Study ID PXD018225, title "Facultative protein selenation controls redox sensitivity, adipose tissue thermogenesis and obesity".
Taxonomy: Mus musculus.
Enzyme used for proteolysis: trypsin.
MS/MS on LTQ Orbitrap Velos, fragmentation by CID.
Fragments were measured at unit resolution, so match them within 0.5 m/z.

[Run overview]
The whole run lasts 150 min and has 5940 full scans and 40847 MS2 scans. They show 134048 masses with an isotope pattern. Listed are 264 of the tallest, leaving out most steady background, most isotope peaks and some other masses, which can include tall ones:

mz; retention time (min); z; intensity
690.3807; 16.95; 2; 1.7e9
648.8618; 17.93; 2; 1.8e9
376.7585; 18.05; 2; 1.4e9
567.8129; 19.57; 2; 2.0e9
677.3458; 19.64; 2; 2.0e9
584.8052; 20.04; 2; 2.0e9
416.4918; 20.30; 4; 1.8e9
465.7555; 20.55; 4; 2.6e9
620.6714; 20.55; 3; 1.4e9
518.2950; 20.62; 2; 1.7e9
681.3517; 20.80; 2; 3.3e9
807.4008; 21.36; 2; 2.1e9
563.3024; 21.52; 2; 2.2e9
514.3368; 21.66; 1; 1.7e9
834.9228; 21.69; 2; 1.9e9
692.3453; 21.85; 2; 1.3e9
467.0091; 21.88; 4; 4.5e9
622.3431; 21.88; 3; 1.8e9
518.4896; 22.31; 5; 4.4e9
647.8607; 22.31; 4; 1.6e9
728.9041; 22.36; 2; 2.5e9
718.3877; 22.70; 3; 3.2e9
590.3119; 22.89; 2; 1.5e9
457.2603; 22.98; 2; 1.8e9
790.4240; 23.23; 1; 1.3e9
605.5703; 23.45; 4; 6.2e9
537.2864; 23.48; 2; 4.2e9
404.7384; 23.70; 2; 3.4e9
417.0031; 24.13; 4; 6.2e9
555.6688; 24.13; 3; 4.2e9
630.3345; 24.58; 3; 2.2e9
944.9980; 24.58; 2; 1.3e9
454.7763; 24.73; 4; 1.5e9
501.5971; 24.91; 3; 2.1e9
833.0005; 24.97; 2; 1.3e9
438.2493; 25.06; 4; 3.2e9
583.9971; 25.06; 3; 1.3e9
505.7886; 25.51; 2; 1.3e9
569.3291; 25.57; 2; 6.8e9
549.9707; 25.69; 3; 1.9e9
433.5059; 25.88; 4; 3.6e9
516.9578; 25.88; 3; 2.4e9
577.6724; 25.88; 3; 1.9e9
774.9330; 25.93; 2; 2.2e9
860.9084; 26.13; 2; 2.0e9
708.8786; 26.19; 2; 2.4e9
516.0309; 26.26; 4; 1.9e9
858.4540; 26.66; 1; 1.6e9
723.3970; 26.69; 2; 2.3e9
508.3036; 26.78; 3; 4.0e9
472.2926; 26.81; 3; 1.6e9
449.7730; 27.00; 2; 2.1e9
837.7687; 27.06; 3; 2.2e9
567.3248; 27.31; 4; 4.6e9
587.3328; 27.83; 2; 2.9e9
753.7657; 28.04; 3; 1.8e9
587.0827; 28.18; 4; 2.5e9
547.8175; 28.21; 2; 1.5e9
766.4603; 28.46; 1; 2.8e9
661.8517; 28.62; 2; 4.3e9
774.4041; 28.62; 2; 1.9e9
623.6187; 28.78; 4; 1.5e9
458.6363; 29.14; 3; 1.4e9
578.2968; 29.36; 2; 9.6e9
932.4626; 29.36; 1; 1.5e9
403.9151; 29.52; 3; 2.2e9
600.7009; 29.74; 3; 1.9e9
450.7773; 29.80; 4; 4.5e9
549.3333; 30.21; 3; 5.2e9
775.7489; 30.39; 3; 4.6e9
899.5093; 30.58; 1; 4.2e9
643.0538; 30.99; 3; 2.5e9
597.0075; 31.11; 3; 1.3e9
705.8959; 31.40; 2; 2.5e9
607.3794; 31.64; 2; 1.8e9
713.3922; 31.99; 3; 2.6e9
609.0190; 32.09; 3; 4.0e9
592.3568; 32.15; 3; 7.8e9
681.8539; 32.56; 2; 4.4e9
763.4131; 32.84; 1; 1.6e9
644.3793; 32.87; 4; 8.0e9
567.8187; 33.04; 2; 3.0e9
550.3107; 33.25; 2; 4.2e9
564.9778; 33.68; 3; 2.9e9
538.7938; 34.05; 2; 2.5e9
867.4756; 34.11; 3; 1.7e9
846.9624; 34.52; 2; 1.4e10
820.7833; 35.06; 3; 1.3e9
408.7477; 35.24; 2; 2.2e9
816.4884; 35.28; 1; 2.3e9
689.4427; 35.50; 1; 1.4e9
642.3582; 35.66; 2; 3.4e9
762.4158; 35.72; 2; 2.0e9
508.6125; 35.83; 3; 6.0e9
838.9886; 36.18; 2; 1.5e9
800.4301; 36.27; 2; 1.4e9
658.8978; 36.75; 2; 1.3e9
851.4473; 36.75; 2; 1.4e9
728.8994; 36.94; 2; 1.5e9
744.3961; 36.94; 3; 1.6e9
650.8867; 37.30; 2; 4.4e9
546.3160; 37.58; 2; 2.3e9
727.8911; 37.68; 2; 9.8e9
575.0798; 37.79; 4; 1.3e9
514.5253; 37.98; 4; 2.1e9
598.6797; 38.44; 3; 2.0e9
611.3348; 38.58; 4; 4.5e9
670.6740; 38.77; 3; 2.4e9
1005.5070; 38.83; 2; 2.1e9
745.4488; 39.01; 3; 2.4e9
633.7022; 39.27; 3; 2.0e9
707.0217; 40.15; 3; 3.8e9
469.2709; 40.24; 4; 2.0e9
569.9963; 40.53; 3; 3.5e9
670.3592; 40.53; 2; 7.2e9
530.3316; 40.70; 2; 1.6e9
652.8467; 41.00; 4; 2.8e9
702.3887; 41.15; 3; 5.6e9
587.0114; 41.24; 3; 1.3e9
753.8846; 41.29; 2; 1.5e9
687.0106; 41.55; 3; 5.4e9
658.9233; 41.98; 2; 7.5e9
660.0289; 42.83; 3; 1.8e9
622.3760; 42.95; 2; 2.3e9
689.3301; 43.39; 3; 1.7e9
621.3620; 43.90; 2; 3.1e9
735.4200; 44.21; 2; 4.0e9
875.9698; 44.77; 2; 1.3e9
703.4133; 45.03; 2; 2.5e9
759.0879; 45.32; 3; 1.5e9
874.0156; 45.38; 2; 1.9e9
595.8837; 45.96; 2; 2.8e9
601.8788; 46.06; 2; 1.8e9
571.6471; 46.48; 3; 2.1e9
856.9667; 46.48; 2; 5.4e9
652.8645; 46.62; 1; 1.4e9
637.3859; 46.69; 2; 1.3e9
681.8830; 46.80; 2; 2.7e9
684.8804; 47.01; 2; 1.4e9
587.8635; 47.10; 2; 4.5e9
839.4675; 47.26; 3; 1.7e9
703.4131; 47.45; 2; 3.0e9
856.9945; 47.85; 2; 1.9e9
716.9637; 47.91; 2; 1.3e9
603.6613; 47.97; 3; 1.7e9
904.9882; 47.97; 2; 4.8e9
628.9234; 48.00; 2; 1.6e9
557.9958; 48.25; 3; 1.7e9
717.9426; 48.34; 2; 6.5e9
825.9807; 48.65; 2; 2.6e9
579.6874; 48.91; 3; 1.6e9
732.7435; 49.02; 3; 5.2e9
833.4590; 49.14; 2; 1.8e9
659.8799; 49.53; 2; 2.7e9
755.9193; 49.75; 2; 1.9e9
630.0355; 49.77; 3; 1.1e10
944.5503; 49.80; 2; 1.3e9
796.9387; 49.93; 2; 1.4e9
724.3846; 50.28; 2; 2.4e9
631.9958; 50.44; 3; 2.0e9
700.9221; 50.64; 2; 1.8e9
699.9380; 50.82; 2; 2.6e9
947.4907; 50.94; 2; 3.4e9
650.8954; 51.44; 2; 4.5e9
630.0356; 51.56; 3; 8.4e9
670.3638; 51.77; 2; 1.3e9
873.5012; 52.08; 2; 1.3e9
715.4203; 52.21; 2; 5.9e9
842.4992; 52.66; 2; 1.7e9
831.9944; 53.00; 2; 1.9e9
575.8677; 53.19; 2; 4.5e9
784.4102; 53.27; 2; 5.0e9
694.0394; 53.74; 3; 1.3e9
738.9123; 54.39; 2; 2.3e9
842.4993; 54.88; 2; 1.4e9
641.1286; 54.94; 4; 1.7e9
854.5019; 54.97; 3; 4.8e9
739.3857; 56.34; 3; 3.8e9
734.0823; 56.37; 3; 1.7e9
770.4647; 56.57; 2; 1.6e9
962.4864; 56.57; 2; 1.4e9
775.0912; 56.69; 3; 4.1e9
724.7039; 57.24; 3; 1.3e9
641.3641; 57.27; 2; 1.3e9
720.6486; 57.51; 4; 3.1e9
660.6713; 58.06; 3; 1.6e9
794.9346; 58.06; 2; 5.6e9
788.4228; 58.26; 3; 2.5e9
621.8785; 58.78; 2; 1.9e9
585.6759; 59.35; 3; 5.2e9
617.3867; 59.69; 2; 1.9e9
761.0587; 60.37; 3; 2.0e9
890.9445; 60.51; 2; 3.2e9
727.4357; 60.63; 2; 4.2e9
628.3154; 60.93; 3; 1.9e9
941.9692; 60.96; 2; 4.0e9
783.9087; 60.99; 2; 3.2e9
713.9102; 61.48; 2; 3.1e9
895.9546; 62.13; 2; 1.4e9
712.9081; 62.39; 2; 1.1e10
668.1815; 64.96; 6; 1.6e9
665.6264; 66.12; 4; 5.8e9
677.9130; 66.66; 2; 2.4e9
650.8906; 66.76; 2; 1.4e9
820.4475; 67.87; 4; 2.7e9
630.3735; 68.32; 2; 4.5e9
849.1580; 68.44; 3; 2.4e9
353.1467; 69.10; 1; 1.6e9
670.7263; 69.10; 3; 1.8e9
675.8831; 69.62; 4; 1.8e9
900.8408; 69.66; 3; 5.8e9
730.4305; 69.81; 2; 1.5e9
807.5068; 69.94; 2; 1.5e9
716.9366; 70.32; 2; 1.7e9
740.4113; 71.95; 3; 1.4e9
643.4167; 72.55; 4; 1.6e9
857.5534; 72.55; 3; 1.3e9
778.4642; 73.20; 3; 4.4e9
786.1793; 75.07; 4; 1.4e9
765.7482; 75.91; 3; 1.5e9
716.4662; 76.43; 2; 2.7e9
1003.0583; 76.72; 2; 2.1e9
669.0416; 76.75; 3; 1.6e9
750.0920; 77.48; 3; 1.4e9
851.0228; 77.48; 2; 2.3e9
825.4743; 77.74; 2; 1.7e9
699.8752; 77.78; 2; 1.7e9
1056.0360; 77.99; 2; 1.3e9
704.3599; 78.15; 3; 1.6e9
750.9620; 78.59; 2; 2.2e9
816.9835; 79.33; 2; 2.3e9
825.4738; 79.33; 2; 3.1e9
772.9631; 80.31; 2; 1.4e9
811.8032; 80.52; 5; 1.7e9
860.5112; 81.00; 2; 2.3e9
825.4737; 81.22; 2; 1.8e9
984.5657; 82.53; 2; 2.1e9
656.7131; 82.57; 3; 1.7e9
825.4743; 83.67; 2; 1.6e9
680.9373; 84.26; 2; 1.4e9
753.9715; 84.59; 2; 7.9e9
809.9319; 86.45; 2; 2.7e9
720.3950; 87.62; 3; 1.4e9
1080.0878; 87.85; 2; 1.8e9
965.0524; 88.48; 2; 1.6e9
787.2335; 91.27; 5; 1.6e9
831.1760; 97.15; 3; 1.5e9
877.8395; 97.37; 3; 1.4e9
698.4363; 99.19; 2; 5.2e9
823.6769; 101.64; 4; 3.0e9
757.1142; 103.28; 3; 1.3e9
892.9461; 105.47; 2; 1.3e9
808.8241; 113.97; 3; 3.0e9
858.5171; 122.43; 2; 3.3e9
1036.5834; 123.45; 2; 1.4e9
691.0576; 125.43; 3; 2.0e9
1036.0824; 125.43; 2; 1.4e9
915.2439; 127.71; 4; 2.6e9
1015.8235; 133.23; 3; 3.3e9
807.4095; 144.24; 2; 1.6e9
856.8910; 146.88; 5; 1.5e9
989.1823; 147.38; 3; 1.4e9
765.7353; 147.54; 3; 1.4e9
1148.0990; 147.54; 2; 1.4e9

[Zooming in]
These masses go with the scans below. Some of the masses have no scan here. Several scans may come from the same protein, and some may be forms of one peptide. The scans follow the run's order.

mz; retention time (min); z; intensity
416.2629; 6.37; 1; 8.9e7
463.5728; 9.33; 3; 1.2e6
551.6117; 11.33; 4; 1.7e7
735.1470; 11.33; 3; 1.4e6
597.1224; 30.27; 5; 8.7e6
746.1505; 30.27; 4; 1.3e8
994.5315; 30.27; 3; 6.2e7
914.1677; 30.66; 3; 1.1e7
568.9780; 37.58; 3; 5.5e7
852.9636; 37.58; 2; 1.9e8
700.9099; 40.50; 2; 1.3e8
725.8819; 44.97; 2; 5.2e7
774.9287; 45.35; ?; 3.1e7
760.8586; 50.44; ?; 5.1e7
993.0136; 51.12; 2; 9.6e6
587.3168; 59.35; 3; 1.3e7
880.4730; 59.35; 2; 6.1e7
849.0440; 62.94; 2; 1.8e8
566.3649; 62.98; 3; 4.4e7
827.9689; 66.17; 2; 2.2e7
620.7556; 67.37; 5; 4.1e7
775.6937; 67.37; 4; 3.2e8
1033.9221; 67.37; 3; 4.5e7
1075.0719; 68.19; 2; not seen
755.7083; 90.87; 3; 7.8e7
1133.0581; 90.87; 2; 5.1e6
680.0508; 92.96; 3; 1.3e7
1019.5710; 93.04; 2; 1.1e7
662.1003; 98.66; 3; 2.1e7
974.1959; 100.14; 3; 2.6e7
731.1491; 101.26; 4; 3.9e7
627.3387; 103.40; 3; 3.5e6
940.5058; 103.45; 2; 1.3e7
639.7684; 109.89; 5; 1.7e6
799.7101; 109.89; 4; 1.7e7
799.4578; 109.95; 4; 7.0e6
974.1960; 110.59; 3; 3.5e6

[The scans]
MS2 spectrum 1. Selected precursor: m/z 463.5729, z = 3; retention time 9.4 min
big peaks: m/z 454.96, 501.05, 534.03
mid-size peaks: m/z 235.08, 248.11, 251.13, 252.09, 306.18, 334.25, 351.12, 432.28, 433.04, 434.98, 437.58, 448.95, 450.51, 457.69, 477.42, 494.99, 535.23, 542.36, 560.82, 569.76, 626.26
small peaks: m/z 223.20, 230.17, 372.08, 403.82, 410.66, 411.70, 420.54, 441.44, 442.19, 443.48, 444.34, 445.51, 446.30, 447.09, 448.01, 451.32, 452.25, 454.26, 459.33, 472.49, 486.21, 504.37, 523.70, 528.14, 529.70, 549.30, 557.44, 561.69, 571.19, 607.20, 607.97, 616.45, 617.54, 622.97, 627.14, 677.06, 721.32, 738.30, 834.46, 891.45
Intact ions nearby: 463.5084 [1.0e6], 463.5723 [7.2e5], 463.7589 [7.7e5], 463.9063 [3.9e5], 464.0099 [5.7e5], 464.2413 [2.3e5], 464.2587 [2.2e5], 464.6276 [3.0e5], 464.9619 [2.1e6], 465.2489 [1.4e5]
Peptide call: (+229.16)-HLTMQNEMR
Probability: 85%
From: Plasminogen receptor (KT) (Plgrkt, Q9D3P8)
Assigned peaks: 306.18 -> y2, 434.98 -> y3, 454.96 -> y7^2, 457.69 -> prec-H2O^3, 542.36 -> b7^2, 549.30 -> y4, 607.97 -> b8^2

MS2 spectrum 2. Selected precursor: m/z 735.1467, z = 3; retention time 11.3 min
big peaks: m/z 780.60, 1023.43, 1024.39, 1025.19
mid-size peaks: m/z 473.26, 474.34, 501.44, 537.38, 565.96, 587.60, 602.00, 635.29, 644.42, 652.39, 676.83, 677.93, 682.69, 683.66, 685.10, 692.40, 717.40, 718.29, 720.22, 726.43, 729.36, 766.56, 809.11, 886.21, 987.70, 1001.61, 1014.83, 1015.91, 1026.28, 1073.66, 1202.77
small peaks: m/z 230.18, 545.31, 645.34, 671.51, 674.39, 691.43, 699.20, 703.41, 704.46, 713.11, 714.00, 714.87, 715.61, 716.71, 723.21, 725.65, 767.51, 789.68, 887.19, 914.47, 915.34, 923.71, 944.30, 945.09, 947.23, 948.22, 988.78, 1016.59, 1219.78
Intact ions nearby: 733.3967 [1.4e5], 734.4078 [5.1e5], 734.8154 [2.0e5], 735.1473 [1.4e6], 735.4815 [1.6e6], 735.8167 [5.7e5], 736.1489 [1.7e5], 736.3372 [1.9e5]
Peptide call: (+229.16)-K(+229.16)K(+229.16)EEK(+229.16)PNGK(+229.16)
Probability: 99%
From: Ribosome-binding protein 1 (Rrbp1, Q99PL5)
Assigned peaks: 473.26 -> b2^2, 501.44 -> y5^2, 537.38 -> b3^2, 565.96 -> y6^2, 587.60 -> b1, 602.00 -> b4^2, 644.42 -> y4, 645.34 -> y4 iso1, 729.36 -> prec-H2O^3, 780.60 -> b5^2, 809.11 -> y8^2, 886.21 -> b7^2, 1001.61 -> y5, 1073.66 -> b3, 1202.77 -> b4

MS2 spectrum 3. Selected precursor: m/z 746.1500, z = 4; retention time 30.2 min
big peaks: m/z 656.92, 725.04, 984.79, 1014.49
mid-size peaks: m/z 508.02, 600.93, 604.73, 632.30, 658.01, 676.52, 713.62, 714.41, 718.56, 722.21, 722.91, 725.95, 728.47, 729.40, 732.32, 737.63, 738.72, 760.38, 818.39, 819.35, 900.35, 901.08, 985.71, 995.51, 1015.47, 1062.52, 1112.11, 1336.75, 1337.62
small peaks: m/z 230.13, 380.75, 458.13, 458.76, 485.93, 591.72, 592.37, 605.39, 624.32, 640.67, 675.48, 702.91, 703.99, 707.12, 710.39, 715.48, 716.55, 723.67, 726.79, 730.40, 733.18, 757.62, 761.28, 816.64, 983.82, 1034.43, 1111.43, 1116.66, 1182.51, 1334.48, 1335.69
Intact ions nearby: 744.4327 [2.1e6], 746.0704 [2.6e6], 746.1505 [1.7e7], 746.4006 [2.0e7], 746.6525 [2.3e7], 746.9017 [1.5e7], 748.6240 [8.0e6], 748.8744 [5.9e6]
Peptide call: (+229.16)-ADTDDAPVPAPAGDQK(+229.16)DVPASEK(+229.16)
Probability: 99%
From: Nucleobindin-1 (Nucb1, Q02819)
Assigned peaks: 380.75 -> y5^2, 508.02 -> b8^2, 592.37 -> y3, 600.93 -> y13^3, 632.30 -> b4, 656.92 -> y15^3, 722.21 -> y17^3, 760.38 -> y5, 761.28 -> y5 iso1, 818.39 -> b6, 819.35 -> b6 iso1, 900.35 -> y13^2, 984.79 -> y15^2, 995.51 -> b16-H2O^2, 1014.49 -> b8, 1015.47 -> b8 iso1, 1182.51 -> b10

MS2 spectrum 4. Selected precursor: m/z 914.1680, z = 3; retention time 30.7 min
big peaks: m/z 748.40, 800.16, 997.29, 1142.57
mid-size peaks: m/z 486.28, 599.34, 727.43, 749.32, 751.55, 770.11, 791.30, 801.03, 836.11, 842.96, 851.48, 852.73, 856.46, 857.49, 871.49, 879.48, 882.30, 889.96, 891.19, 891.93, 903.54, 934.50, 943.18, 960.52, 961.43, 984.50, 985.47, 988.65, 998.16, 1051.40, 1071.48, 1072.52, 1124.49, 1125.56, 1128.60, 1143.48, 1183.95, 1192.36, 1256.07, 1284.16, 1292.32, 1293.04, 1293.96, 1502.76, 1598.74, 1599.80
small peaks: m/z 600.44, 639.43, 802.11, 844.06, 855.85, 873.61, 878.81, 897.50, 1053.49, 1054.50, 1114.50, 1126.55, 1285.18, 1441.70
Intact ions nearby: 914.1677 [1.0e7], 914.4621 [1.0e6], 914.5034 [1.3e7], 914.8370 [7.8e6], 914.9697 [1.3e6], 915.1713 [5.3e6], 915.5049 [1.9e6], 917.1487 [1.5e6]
Peptide call: (+229.16)-QQLQEQSAPPSK(+229.16)PDGQLQFR
Probability: 99%
From: Nucleobindin-1 (Nucb1, Q02819)
Assigned peaks: 486.28 -> b2, 599.34 -> b3, 600.44 -> b3 iso1, 727.43 -> b4, 748.40 -> y6, 749.32 -> y6 iso1, 751.55 -> y11^2, 800.16 -> y12^2, 856.46 -> b5, 879.48 -> y14^2, 891.19 -> b12^2, 943.18 -> y15^2, 960.52 -> y8, 961.43 -> y8 iso1, 984.50 -> b6, 997.29 -> b14^2, 1053.49 -> b7-H2O, 1071.48 -> b7 or y17^2, 1124.49 -> b8-H2O, 1128.60 -> y18^2, 1142.57 -> b8, 1143.48 -> b8 iso1, 1192.36 -> y19^2, 1284.16 -> b19^2, 1598.74 -> y12

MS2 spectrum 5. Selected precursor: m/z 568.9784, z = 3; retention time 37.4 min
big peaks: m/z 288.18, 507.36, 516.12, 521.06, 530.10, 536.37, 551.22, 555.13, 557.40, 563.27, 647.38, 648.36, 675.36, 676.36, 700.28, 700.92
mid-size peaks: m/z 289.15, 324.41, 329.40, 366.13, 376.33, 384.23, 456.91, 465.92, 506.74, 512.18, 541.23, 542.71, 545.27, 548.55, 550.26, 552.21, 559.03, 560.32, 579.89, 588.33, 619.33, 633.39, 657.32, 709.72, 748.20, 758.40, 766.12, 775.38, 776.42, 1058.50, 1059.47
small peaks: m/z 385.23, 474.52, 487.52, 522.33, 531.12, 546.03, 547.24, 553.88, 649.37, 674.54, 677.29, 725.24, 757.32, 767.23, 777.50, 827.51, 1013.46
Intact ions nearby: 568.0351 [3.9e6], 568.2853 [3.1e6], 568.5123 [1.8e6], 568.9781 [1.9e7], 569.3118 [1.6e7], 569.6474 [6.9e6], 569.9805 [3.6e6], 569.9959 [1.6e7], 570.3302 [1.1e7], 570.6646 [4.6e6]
Peptide call: (+229.16)-VASTSPGTQPFDIR
Probability: 99%
From: E3 ubiquitin-protein ligase TM129 (Tmem129, Q8K304)
Assigned peaks: 288.18 -> y2, 324.41 -> y5^2, 329.40 -> b1, 456.91 -> b8-H2O^2, 465.92 -> b8^2, 506.74 -> y9-H2O^2, 516.12 -> y9^2, 521.06 -> b9-H2O^2, 530.10 -> b9^2, 550.26 -> y4, 560.32 -> a4, 563.27 -> prec-H2O^3, 588.33 -> b4, 647.38 -> y5, 657.32 -> b5-H2O, 675.36 -> b5, 676.36 -> b5 iso1, 700.28 -> b12-H2O^2, 758.40 -> y6-NH3, 766.12 -> b13^2, 775.38 -> y6, 1058.50 -> b9, 1059.47 -> b9 iso1

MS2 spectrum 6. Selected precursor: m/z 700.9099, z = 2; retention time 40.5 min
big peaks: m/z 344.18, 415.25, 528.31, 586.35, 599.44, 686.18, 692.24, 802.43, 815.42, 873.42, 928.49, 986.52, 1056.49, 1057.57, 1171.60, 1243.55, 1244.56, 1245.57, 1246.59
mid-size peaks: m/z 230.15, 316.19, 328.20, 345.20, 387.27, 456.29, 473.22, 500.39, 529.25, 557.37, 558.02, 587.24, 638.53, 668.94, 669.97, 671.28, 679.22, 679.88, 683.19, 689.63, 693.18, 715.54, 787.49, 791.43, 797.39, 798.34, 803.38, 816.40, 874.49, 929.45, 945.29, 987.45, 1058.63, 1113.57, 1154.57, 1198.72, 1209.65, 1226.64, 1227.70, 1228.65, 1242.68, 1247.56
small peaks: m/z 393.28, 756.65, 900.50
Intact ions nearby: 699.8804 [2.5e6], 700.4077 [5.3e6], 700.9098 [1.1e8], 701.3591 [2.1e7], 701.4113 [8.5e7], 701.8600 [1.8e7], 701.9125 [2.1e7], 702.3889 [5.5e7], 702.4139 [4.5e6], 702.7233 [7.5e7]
Peptide call: (+229.16)-NALASEIQGLR
Probability: 99%
From: Multiple PDZ domain protein (Mpdz, Q8VBX6)
Assigned peaks: 316.19 -> a1, 328.20 -> y3-NH3, 344.18 -> b1, 345.20 -> y3, 387.27 -> a2, 415.25 -> b2, 456.29 -> y4-NH3, 473.22 -> y4, 500.39 -> a3, 528.31 -> b3, 586.35 -> y5, 587.24 -> y5 iso1, 599.44 -> b4, 692.24 -> prec-H2O^2, 787.49 -> a6, 797.39 -> b6-H2O, 802.43 -> y7, 803.38 -> y7 iso1, 815.42 -> b6, 816.40 -> b6 iso1, 873.42 -> y8, 874.49 -> y8 iso1, 900.50 -> a7, 928.49 -> b7, 929.45 -> b7 iso1, 986.52 -> y9, 987.45 -> y9 iso1, 1056.49 -> b8, 1057.57 -> y10, 1058.63 -> y10 iso1, 1113.57 -> b9, 1209.65 -> b10-NH3, 1226.64 -> b10, 1227.70 -> b10 iso1

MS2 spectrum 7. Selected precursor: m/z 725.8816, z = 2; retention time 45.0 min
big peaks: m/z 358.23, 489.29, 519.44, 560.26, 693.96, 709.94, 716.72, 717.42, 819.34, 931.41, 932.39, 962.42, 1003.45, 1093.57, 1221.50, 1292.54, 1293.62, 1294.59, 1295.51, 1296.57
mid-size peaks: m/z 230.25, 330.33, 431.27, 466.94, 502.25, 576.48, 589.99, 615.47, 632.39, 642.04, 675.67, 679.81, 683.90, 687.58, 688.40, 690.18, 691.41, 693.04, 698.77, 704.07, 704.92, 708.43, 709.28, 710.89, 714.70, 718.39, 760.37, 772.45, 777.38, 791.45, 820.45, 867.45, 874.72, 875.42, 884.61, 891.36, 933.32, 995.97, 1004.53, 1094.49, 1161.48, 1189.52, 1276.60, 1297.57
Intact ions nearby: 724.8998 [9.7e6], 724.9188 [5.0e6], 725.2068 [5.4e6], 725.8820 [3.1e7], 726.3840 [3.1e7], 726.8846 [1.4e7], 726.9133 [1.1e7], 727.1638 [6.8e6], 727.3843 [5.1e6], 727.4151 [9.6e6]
Peptide call: (+229.16)-QMAMQIAWSR
Probability: 99%
From: Plasminogen receptor (KT) (Plgrkt, Q9D3P8)
Assigned peaks: 330.33 -> a1, 358.23 -> b1, 489.29 -> b2, 560.26 -> b3, 632.39 -> y5, 691.41 -> b4, 716.72 -> prec-H2O^2, 760.37 -> y6, 791.45 -> a5, 819.34 -> b5, 820.45 -> b5 iso1, 891.36 -> y7, 932.39 -> b6, 933.32 -> b6 iso1, 962.42 -> y8, 1003.45 -> b7, 1004.53 -> b7 iso1, 1093.57 -> y9, 1094.49 -> y9 iso1, 1161.48 -> a8, 1189.52 -> b8, 1276.60 -> b9

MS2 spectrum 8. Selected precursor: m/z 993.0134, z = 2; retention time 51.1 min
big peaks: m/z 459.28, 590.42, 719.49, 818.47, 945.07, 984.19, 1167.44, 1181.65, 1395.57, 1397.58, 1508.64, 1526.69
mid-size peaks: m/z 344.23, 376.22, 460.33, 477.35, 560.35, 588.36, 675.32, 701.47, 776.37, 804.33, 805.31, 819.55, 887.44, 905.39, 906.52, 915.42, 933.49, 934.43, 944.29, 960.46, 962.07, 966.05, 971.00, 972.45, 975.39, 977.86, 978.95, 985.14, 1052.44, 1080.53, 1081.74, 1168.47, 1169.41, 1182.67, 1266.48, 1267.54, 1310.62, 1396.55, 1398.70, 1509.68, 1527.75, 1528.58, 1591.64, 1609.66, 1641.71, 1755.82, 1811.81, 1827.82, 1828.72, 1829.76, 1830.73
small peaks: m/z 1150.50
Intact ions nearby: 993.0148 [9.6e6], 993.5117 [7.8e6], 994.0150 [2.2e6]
Peptide call: (+229.16)-NDESETFDVELTK(+229.16)
Probability: 99%
From: Multiple PDZ domain protein (Mpdz, Q8VBX6)
Assigned peaks: 344.23 -> b1, 376.22 -> y1, 459.28 -> b2, 477.35 -> y2, 560.35 -> a3, 588.36 -> b3, 590.42 -> y3, 675.32 -> b4, 701.47 -> y4-H2O, 719.49 -> y4, 776.37 -> a5, 804.33 -> b5, 805.31 -> b5 iso1, 818.47 -> y5, 819.55 -> y5 iso1, 887.44 -> b6-H2O, 905.39 -> b6, 906.52 -> b6 iso1, 915.42 -> y6-H2O, 933.49 -> y6, 934.43 -> y6 iso1, 984.19 -> prec-H2O^2, 1052.44 -> b7, 1080.53 -> y7, 1150.50 -> b8-NH3, 1167.44 -> b8, 1168.47 -> b8 iso1, 1181.65 -> y8, 1182.67 -> y8 iso1, 1266.48 -> b9, 1267.54 -> b9 iso1, 1310.62 -> y9, 1395.57 -> b10, 1396.55 -> b10 iso1, 1397.58 -> y10, 1398.70 -> y10 iso1, 1508.64 -> b11, 1526.69 -> y11, 1527.75 -> y11 iso1, 1591.64 -> b12-H2O, 1609.66 -> b12, 1641.71 -> y12

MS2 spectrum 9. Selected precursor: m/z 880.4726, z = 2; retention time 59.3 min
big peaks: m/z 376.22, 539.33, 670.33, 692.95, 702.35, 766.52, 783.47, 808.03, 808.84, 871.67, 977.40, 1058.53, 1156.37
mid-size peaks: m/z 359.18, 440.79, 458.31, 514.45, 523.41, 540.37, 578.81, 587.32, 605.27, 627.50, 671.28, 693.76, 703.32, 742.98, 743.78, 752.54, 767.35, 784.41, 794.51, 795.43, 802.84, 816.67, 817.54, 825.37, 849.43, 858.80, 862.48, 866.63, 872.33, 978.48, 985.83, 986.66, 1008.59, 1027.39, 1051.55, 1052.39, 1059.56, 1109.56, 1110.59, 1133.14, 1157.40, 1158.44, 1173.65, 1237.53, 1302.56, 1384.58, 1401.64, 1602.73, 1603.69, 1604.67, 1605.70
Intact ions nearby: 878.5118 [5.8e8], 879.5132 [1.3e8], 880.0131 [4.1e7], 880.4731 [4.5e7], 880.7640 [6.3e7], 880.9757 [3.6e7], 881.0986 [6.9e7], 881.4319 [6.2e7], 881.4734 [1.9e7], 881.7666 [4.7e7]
Peptide call: (+229.16)-EVEDFQPYFK(+229.16)
Probability: 99%
From: Peroxiredoxin-like 2A (Prxl2a, Q9CYH2)
Assigned peaks: 359.18 -> b1, 376.22 -> y1, 458.31 -> b2, 523.41 -> y2, 587.32 -> b3, 702.35 -> b4, 703.32 -> b4 iso1, 783.47 -> y4, 784.41 -> y4 iso1, 849.43 -> b5, 871.67 -> prec-H2O^2, 977.40 -> b6, 978.48 -> b6 iso1, 1058.53 -> y6, 1059.56 -> y6 iso1, 1173.65 -> y7, 1237.53 -> b8, 1302.56 -> y8, 1384.58 -> b9, 1401.64 -> y9

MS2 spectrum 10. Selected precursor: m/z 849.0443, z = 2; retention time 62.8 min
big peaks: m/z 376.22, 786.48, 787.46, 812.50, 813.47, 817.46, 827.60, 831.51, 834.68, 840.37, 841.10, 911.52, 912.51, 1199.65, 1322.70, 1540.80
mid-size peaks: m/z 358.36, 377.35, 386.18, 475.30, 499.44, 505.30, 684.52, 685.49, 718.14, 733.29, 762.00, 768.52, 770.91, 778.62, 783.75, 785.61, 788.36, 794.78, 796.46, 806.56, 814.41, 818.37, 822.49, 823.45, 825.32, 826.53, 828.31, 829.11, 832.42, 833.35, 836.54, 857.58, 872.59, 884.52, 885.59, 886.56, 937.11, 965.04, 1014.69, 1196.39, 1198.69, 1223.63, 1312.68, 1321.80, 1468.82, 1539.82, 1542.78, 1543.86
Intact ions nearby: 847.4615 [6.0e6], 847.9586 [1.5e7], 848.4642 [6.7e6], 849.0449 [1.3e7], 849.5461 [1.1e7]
Peptide call: (+229.16)-GVLGQQVPTLVK(+229.16)
Probability: 99%
From: Hereditary hemochromatosis protein homolog (Hfe, P70387)
Assigned peaks: 358.36 -> a2 or y1-H2O, 376.22 -> y1, 377.35 -> y1 iso1, 386.18 -> b2, 475.30 -> y2, 499.44 -> b3, 684.52 -> b5, 768.52 -> y5-H2O, 786.48 -> y5, 812.50 -> b6, 885.59 -> y6, 911.52 -> b7, 1198.69 -> y9, 1321.80 -> b11

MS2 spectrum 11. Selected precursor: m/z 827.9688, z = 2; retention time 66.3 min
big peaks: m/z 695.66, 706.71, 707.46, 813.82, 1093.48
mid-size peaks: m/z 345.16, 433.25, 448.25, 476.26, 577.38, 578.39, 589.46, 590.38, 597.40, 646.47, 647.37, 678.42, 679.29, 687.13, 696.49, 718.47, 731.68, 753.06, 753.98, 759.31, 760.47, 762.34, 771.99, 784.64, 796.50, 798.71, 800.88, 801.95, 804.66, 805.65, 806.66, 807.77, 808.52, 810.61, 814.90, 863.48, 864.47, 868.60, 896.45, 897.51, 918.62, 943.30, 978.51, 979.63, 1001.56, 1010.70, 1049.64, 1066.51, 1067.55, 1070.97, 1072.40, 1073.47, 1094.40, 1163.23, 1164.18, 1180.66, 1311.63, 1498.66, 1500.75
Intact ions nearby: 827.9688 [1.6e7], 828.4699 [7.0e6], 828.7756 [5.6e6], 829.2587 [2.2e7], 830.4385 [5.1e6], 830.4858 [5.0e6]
Peptide call: (+229.16)-DMIGIAFTGSGK(+229.16)
Probability: 99%
From: Probable ATP-dependent RNA helicase DDX41 (Ddx41, Q91VN6)
Assigned peaks: 345.16 -> b1, 433.25 -> y2, 448.25 -> a2, 476.26 -> b2, 577.38 -> y4, 589.46 -> b3, 646.47 -> b4, 678.42 -> y5, 679.29 -> y5 iso1, 759.31 -> b5, 896.45 -> y7, 1049.64 -> y9-NH3, 1066.51 -> y9

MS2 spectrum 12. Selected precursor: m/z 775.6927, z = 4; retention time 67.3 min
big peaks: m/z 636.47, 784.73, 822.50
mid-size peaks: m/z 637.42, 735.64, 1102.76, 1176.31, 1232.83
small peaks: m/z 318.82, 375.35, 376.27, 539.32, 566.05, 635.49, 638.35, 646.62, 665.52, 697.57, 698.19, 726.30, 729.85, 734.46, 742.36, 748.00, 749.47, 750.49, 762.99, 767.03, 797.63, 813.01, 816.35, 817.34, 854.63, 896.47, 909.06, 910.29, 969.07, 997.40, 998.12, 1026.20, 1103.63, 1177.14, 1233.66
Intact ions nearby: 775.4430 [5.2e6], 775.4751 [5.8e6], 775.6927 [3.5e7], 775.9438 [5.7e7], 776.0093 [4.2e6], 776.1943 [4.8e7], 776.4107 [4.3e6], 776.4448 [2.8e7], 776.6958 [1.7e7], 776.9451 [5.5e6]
Peptide call: (+229.16)-K(+229.16)K(+229.16)GEPGPPDC(+125.05)DGPLFLPYK(+229.16)
Probability: 99%
From: Ribosome-binding protein 1 (Rrbp1, Q99PL5)
Assigned peaks: 318.82 -> y3^2, 636.47 -> y3, 637.42 -> y3 iso1, 646.62 -> b11^3, 735.64 -> b14^3, 749.47 -> y4, 750.49 -> y4 iso1, 784.73 -> b15^3, 822.50 -> b16^3, 969.07 -> b11^2, 1176.31 -> b15^2, 1232.83 -> b16^2

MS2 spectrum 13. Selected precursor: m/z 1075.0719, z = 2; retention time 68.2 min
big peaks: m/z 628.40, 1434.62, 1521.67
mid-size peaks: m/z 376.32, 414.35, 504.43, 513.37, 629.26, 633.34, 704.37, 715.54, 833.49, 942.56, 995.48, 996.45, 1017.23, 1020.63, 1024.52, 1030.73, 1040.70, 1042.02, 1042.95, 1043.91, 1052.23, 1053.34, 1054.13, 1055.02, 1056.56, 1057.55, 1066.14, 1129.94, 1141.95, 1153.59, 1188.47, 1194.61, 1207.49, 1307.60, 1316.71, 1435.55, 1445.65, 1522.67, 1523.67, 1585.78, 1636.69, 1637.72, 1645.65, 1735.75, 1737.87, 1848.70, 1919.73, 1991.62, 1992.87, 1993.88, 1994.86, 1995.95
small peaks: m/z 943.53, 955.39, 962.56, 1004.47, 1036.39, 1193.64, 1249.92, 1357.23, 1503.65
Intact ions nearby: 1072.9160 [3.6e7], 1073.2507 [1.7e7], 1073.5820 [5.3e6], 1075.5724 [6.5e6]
Peptide call: (+229.16)-AIVDSPC(+125.05)IYEAEQK(+229.16)
Probability: 99%
From: Adhesion G protein-coupled receptor L2 (Adgrl2, Q8JZZ7)
Assigned peaks: 376.32 -> y1, 414.35 -> b2, 504.43 -> y2, 513.37 -> b3, 628.40 -> b4, 629.26 -> b4 iso1, 633.34 -> y3, 704.37 -> y4, 715.54 -> b5, 833.49 -> y5, 996.45 -> y6, 1040.70 -> b7, 1066.14 -> prec-H2O^2, 1153.59 -> b8, 1316.71 -> b9, 1434.62 -> y9, 1435.55 -> y9 iso1, 1445.65 -> b10, 1503.65 -> y10-H2O, 1521.67 -> y10, 1522.67 -> y10 iso1, 1636.69 -> y11, 1637.72 -> y11 iso1, 1645.65 -> b12, 1735.75 -> y12, 1848.70 -> y13

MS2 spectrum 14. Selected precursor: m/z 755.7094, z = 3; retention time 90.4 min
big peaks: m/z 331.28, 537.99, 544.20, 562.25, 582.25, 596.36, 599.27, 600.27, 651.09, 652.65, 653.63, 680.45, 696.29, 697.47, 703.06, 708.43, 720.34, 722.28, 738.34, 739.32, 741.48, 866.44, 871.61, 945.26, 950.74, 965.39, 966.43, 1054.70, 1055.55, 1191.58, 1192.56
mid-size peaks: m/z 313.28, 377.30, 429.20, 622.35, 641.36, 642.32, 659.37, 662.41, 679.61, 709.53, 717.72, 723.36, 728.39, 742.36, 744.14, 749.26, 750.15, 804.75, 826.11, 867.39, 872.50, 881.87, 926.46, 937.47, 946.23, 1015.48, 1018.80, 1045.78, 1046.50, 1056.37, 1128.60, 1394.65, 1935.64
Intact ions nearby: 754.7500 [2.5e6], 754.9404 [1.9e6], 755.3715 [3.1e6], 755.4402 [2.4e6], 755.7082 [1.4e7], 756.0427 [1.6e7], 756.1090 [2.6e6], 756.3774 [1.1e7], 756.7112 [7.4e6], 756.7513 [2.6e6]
Peptide call: (+229.16)-FFGGC(+125.05)VPEMALTPDDRR
Probability: 99%
From: Methionine--tRNA ligase, cytoplasmic (Mars1, Q68FL6)
Assigned peaks: 313.28 -> y2-H2O, 331.28 -> y2, 377.30 -> b1, 429.20 -> y3-NH3, 537.99 -> y9^2, 544.20 -> y4-NH3, 562.25 -> y14^3, 596.36 -> b8^2, 641.36 -> y5-NH3, 651.09 -> y11^2, 804.75 -> b12^2, 866.44 -> b5, 867.39 -> b5 iso1, 871.61 -> y15^2, 926.46 -> y8-NH3, 937.47 -> a6, 945.26 -> y16^2, 965.39 -> b6, 966.43 -> b6 iso1, 1191.58 -> b8, 1192.56 -> b8 iso1

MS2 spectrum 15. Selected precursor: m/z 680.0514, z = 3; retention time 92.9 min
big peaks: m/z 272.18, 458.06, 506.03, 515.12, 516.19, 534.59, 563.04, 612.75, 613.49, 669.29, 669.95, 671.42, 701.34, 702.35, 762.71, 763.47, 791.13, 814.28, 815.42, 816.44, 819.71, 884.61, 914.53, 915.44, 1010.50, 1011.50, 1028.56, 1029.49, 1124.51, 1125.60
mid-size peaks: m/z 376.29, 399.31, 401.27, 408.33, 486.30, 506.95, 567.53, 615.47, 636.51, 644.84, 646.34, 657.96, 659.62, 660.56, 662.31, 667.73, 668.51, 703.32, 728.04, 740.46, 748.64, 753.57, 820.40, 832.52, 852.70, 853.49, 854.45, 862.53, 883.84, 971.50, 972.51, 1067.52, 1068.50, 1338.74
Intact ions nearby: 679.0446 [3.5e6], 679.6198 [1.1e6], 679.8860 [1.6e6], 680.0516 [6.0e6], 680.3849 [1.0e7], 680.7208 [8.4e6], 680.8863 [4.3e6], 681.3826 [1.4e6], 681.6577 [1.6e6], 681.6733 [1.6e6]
Peptide call: (+229.16)-ASLNSLVGGPVIWGGEPR
Probability: 99%
From: Predicted gene, 49366 (Gm49366, A0A1Y7VML8)
Assigned peaks: 272.18 -> y2, 401.27 -> y3, 458.06 -> y4, 506.03 -> y9^2 or b9-H2O^2, 515.12 -> y5, 516.19 -> y5 iso1, 534.59 -> y10^2, 563.04 -> y11^2, 612.75 -> b11^2 or y12^2, 615.47 -> b4, 669.29 -> b12^2 or y13^2, 701.34 -> y6, 753.57 -> b13-H2O^2, 762.71 -> b13^2, 791.13 -> b14^2, 814.28 -> y7, 815.42 -> b6, 816.44 -> b6 iso1, 819.71 -> b15^2, 883.84 -> b16^2, 914.53 -> b7, 915.44 -> b7 iso1, 971.50 -> b8, 972.51 -> b8 iso1, 1010.50 -> y9, 1028.56 -> b9, 1029.49 -> b9 iso1, 1067.52 -> y10, 1124.51 -> y11

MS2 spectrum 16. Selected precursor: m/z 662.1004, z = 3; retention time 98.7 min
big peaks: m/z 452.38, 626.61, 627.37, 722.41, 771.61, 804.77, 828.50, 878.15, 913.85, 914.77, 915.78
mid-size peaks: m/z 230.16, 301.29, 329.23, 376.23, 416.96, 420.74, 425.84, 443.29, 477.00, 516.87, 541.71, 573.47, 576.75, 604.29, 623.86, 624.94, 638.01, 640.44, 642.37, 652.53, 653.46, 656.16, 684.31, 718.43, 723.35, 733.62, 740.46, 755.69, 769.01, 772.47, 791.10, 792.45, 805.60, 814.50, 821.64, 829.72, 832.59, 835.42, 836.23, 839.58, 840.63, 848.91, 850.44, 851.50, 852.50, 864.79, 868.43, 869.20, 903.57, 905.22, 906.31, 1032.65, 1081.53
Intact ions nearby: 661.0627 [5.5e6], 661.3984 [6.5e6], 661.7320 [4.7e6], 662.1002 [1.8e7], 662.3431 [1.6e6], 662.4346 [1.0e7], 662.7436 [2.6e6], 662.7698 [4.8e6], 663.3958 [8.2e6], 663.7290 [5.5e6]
Peptide call: (+229.16)-VNPLSVLEAVK(+229.16)K(+229.16)
Probability: 99%
From: Peroxiredoxin-like 2A (Prxl2a, Q9CYH2)
Assigned peaks: 301.29 -> a1, 329.23 -> b1, 376.23 -> y1, 416.96 -> y3^2, 443.29 -> b2, 452.38 -> y4^2, 477.00 -> b7^2, 516.87 -> y5^2, 573.47 -> y6^2, 576.75 -> b9^2, 626.61 -> b10^2, 653.46 -> b4, 656.16 -> prec-H2O^3, 733.62 -> y2, 740.46 -> b5, 771.61 -> y10^2, 804.77 -> b11^2, 828.50 -> y11^2, 832.59 -> y3, 839.58 -> b6, 903.57 -> y4, 1032.65 -> y5

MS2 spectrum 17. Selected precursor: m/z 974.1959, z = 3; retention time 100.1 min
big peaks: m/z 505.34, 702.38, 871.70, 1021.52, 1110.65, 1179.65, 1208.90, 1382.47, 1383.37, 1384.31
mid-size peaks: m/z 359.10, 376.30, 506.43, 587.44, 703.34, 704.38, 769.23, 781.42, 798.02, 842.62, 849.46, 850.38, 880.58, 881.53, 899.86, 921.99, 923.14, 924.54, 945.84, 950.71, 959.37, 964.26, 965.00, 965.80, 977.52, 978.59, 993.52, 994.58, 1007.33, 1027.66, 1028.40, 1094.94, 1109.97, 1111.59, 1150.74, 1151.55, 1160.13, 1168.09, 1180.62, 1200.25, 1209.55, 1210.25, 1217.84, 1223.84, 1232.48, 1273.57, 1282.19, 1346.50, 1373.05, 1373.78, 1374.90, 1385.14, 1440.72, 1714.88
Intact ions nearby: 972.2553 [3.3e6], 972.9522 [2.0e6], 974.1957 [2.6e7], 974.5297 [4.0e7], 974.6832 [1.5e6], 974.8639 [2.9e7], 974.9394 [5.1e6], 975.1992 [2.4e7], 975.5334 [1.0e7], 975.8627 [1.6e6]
Against scan 9, the neutral mass is about 1160.64 Da heavier. Shared peaks include scan 9's b1, b3, b4, b5, b6 and y1.
Peptide call: (+229.16)-EVEDFQPYFK(+229.16)GEIFLDEK(+229.16)
Probability: 99%
From: Peroxiredoxin-like 2A (Prxl2a, Q9CYH2)
Assigned peaks: 359.10 -> b1, 376.30 -> y1, 505.34 -> y2, 506.43 -> y2 iso1, 587.44 -> b3, 702.38 -> b4, 703.34 -> b4 iso1, 769.23 -> y9^2, 842.62 -> y10^2, 849.46 -> b5, 850.38 -> b5 iso1, 871.70 -> b10^2, 880.58 -> y5, 881.53 -> y5 iso1, 899.86 -> b11^2, 959.37 -> b6-H2O, 977.52 -> b6, 993.52 -> y6, 994.58 -> y6 iso1, 1021.52 -> b13^2, 1027.66 -> y13-H2O^2, 1094.94 -> b14^2, 1109.97 -> y14^2, 1168.09 -> y15^2, 1179.65 -> y8, 1180.62 -> y8 iso1, 1208.90 -> b16^2, 1209.55 -> a8, 1232.48 -> y16^2

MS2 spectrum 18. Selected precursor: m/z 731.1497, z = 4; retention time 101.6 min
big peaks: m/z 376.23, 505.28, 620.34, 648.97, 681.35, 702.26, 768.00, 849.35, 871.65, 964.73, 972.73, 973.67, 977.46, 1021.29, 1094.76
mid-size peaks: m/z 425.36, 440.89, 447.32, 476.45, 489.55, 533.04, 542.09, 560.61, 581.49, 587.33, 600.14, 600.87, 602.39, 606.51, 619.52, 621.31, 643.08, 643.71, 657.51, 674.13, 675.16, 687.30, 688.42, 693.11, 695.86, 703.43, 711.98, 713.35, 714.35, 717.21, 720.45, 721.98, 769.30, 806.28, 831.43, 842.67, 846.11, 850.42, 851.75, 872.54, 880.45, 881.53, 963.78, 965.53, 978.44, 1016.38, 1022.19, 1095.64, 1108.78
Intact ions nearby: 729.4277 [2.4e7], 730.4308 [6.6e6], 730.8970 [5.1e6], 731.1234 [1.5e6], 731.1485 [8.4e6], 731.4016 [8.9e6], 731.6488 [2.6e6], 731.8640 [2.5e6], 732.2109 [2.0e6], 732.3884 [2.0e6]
Peptide call: (+229.16)-EVEDFQPYFK(+229.16)GEIFLDEK(+229.16) with an M+1 precursor
Probability: 99%
From: Peroxiredoxin-like 2A (Prxl2a, Q9CYH2)
Assigned peaks: 376.23 -> y1, 440.89 -> y5^2, 505.28 -> y2, 587.33 -> b3, 620.34 -> y3, 621.31 -> y3 iso1, 648.97 -> y12^3, 693.11 -> b9^2, 702.26 -> b4, 703.43 -> b4 iso1, 831.43 -> b5-H2O, 842.67 -> y10^2, 849.35 -> b5, 850.42 -> b5 iso1, 871.65 -> b10^2, 880.45 -> y5, 881.53 -> y5 iso1, 964.73 -> b12^2, 972.73 -> y12^2, 977.46 -> b6, 978.44 -> b6 iso1, 1021.29 -> b13^2, 1094.76 -> b14^2

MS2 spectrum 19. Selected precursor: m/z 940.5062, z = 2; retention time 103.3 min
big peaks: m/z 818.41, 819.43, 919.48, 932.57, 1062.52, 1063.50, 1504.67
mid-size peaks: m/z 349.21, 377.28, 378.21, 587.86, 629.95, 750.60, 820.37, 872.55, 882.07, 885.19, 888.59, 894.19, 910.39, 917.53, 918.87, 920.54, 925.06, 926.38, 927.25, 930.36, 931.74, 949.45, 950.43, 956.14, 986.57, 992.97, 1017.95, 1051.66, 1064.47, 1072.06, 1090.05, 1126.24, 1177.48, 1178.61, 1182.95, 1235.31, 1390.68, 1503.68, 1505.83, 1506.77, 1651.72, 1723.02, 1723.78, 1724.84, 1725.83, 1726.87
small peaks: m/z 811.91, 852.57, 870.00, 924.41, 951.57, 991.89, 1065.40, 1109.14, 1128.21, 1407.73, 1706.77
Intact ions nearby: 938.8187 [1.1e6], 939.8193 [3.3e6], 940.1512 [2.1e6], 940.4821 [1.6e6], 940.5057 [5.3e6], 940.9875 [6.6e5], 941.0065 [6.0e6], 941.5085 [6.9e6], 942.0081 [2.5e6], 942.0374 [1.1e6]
Peptide call: (+229.16)-FPTQDLPTFIQMGR
Probability: 90%
From: Pantothenate kinase 3 (Pank3, Q8R2W9)
Assigned peaks: 349.21 -> a1, 377.28 -> b1, 378.21 -> b1 iso1, 818.41 -> b5, 931.74 -> prec-H2O^2, 949.45 -> y8, 1062.52 -> y9, 1177.48 -> y10, 1503.68 -> y13

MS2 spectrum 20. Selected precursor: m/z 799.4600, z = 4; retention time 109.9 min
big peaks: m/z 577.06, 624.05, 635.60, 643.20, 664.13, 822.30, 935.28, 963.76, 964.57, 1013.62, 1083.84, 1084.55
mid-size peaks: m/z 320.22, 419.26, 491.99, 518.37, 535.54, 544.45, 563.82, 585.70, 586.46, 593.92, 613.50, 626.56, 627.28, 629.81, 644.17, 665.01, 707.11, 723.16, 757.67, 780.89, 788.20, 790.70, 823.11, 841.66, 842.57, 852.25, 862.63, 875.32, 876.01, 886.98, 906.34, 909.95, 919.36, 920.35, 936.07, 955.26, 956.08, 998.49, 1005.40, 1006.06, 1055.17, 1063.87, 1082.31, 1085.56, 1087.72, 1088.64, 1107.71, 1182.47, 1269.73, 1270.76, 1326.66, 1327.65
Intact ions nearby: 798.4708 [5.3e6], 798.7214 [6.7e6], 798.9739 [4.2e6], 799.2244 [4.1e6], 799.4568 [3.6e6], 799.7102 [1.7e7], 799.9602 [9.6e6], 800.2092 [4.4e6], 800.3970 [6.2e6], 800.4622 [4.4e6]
Peptide call: (+229.16)-GRAELLISTVGPEEC(+125.05)VVPFLTRPK(+229.16)
Probability: 99%
From: Methionine--tRNA ligase, cytoplasmic (Mars1, Q68FL6)
Assigned peaks: 491.99 -> b7^2, 535.54 -> b8^2, 544.45 -> y7^2, 593.92 -> y8^2, 624.05 -> y13^3, 635.60 -> b10^2, 664.13 -> b11^2, 757.67 -> y10^2, 886.98 -> y12^2, 935.28 -> y13^2, 963.76 -> y14^2, 1005.40 -> b16^2, 1063.87 -> y16^2, 1087.72 -> y7, 1088.64 -> y7 iso1, 1269.73 -> b10, 1270.76 -> b10 iso1, 1326.66 -> b11

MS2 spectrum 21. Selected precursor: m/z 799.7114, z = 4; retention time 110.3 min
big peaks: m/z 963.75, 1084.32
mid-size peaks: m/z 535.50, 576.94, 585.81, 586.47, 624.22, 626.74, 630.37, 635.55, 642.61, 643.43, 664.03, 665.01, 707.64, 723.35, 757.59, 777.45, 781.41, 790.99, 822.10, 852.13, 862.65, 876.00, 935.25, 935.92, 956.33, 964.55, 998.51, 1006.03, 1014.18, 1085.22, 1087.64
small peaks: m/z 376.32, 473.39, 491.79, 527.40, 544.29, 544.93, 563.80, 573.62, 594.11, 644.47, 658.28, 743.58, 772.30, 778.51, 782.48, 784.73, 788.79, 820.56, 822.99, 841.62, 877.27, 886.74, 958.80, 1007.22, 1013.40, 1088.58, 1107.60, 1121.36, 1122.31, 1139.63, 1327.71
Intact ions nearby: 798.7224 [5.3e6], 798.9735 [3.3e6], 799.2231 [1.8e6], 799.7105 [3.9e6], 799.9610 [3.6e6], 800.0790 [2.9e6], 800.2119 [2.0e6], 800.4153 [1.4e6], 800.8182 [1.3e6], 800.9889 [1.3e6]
Peptide call: (+229.16)-GRAELLISTVGPEEC(+125.05)VVPFLTRPK(+229.16) with an M+1 precursor
Probability: 99%
From: Methionine--tRNA ligase, cytoplasmic (Mars1, Q68FL6)
Assigned peaks: 376.32 -> y1, 473.39 -> y2, 635.55 -> b10^2, 664.03 -> b11^2, 822.10 -> y11^2, 935.25 -> y13^2, 963.75 -> y14^2, 1087.64 -> y7, 1088.58 -> y7 iso1

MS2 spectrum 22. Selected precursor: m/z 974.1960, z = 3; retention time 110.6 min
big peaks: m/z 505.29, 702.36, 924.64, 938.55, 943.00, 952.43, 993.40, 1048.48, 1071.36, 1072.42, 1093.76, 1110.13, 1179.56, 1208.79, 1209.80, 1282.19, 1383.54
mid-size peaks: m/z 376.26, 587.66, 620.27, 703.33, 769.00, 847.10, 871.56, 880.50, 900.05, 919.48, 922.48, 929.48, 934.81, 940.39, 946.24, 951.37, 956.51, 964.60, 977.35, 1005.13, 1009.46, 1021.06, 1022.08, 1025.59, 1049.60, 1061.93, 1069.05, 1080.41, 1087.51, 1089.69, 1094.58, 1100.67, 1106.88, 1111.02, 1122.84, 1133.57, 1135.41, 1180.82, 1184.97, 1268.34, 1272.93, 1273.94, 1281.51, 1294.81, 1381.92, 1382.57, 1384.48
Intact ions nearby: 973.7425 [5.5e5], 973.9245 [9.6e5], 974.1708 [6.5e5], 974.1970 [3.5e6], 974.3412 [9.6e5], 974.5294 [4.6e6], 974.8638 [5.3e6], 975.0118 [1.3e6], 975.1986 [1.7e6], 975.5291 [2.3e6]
The same precursor as scan 17, but 10 min later. Shared peaks include that scan's b16^2, y1, y2, y5, y6, y8, y9^2 and y14^2.
Peptide call: (+229.16)-EVEDFQPYFK(+229.16)GEIFLDEK(+229.16)
Probability: 99%
From: Peroxiredoxin-like 2A (Prxl2a, Q9CYH2)
Assigned peaks: 376.26 -> y1, 505.29 -> y2, 620.27 -> y3, 702.36 -> b4, 703.33 -> b4 iso1, 769.00 -> y9^2, 871.56 -> b10^2, 880.50 -> y5, 900.05 -> b11^2, 964.60 -> b12^2, 977.35 -> b6, 993.40 -> y6, 1021.06 -> b13^2, 1110.13 -> y14^2, 1179.56 -> y8, 1208.79 -> b16^2, 1281.51 -> y17^2

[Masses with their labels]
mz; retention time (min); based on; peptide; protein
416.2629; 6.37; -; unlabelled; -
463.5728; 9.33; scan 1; (+229.16)-HLTMQNEMR; Plgrkt
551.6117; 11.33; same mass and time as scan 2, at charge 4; (+229.16)-K(+229.16)K(+229.16)EEK(+229.16)PNGK(+229.16); Rrbp1
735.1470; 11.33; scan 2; (+229.16)-K(+229.16)K(+229.16)EEK(+229.16)PNGK(+229.16); Rrbp1
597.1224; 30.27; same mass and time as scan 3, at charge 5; (+229.16)-ADTDDAPVPAPAGDQK(+229.16)DVPASEK(+229.16); Nucb1
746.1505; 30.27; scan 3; (+229.16)-ADTDDAPVPAPAGDQK(+229.16)DVPASEK(+229.16); Nucb1
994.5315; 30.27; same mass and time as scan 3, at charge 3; (+229.16)-ADTDDAPVPAPAGDQK(+229.16)DVPASEK(+229.16); Nucb1
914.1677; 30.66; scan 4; (+229.16)-QQLQEQSAPPSK(+229.16)PDGQLQFR; Nucb1
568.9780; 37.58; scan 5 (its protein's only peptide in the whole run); (+229.16)-VASTSPGTQPFDIR; Tmem129 (rests on one peptide)
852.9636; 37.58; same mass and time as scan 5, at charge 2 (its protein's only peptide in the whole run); (+229.16)-VASTSPGTQPFDIR; Tmem129 (rests on one peptide)
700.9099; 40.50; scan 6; (+229.16)-NALASEIQGLR; Mpdz
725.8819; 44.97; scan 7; (+229.16)-QMAMQIAWSR; Plgrkt
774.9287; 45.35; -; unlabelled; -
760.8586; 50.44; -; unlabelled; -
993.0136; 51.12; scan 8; (+229.16)-NDESETFDVELTK(+229.16); Mpdz
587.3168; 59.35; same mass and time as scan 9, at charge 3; (+229.16)-EVEDFQPYFK(+229.16); Prxl2a
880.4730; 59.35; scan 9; (+229.16)-EVEDFQPYFK(+229.16); Prxl2a
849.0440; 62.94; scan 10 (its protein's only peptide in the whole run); (+229.16)-GVLGQQVPTLVK(+229.16); Hfe (rests on one peptide)
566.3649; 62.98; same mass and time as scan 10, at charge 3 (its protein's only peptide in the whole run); (+229.16)-GVLGQQVPTLVK(+229.16); Hfe (rests on one peptide)
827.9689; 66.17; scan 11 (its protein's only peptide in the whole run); (+229.16)-DMIGIAFTGSGK(+229.16); Ddx41 (rests on one peptide)
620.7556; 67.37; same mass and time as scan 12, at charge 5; (+229.16)-K(+229.16)K(+229.16)GEPGPPDC(+125.05)DGPLFLPYK(+229.16); Rrbp1
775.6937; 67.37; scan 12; (+229.16)-K(+229.16)K(+229.16)GEPGPPDC(+125.05)DGPLFLPYK(+229.16); Rrbp1
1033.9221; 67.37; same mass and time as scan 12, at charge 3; (+229.16)-K(+229.16)K(+229.16)GEPGPPDC(+125.05)DGPLFLPYK(+229.16); Rrbp1
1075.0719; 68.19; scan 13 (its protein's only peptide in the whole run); (+229.16)-AIVDSPC(+125.05)IYEAEQK(+229.16); Adgrl2 (rests on one peptide)
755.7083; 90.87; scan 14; (+229.16)-FFGGC(+125.05)VPEMALTPDDRR; Mars1
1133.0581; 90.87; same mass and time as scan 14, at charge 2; (+229.16)-FFGGC(+125.05)VPEMALTPDDRR; Mars1
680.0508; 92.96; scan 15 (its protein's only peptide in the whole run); (+229.16)-ASLNSLVGGPVIWGGEPR; Predicted gene, 49366 (A0A1Y7VML8) (rests on one peptide)
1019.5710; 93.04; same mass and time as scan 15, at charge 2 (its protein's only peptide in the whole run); (+229.16)-ASLNSLVGGPVIWGGEPR; Predicted gene, 49366 (A0A1Y7VML8) (rests on one peptide)
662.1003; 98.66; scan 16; (+229.16)-VNPLSVLEAVK(+229.16)K(+229.16); Prxl2a
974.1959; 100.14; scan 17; (+229.16)-EVEDFQPYFK(+229.16)GEIFLDEK(+229.16); Prxl2a
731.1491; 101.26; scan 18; (+229.16)-EVEDFQPYFK(+229.16)GEIFLDEK(+229.16) with an M+1 precursor; Prxl2a
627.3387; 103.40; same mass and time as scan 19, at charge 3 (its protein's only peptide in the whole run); (+229.16)-FPTQDLPTFIQMGR; Pank3 (rests on one peptide)
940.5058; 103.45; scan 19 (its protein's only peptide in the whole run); (+229.16)-FPTQDLPTFIQMGR; Pank3 (rests on one peptide)
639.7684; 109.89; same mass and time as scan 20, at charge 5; (+229.16)-GRAELLISTVGPEEC(+125.05)VVPFLTRPK(+229.16); Mars1
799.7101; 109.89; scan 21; (+229.16)-GRAELLISTVGPEEC(+125.05)VVPFLTRPK(+229.16) with an M+1 precursor; Mars1
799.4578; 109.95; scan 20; (+229.16)-GRAELLISTVGPEEC(+125.05)VVPFLTRPK(+229.16); Mars1
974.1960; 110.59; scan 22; (+229.16)-EVEDFQPYFK(+229.16)GEIFLDEK(+229.16); Prxl2a

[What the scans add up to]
- Scans 1 and 7: 2 peptides of Plasminogen receptor (KT) (Plgrkt, Q9D3P8). These scans cover residues 31-39 and 42-51 of its 147 residues.
- Scans 2 and 12: 2 peptides of Ribosome-binding protein 1 (Rrbp1, Q99PL5). These scans cover residues 74-82 and 836-854 of its 1605 residues.
- Scans 3 and 4: 2 peptides of Nucleobindin-1 (Nucb1, Q02819). These scans cover residues 400-442 of its 459 residues.
- Scans 6 and 8: 2 peptides of Multiple PDZ domain protein (Mpdz, Q8VBX6). These scans cover residues 371-383 and 1836-1846 of its 2055 residues.
- Scans 9, 16, 17, 18 and 22: 3 peptides of Peroxiredoxin-like 2A (Prxl2a, Q9CYH2). These scans cover residues 109-126 and 196-207 of its 218 residues.
- Scans 14, 20 and 21: 2 peptides of Methionine--tRNA ligase, cytoplasmic (Mars1, Q68FL6). These scans cover residues 24-47 and 666-682 of its 902 residues.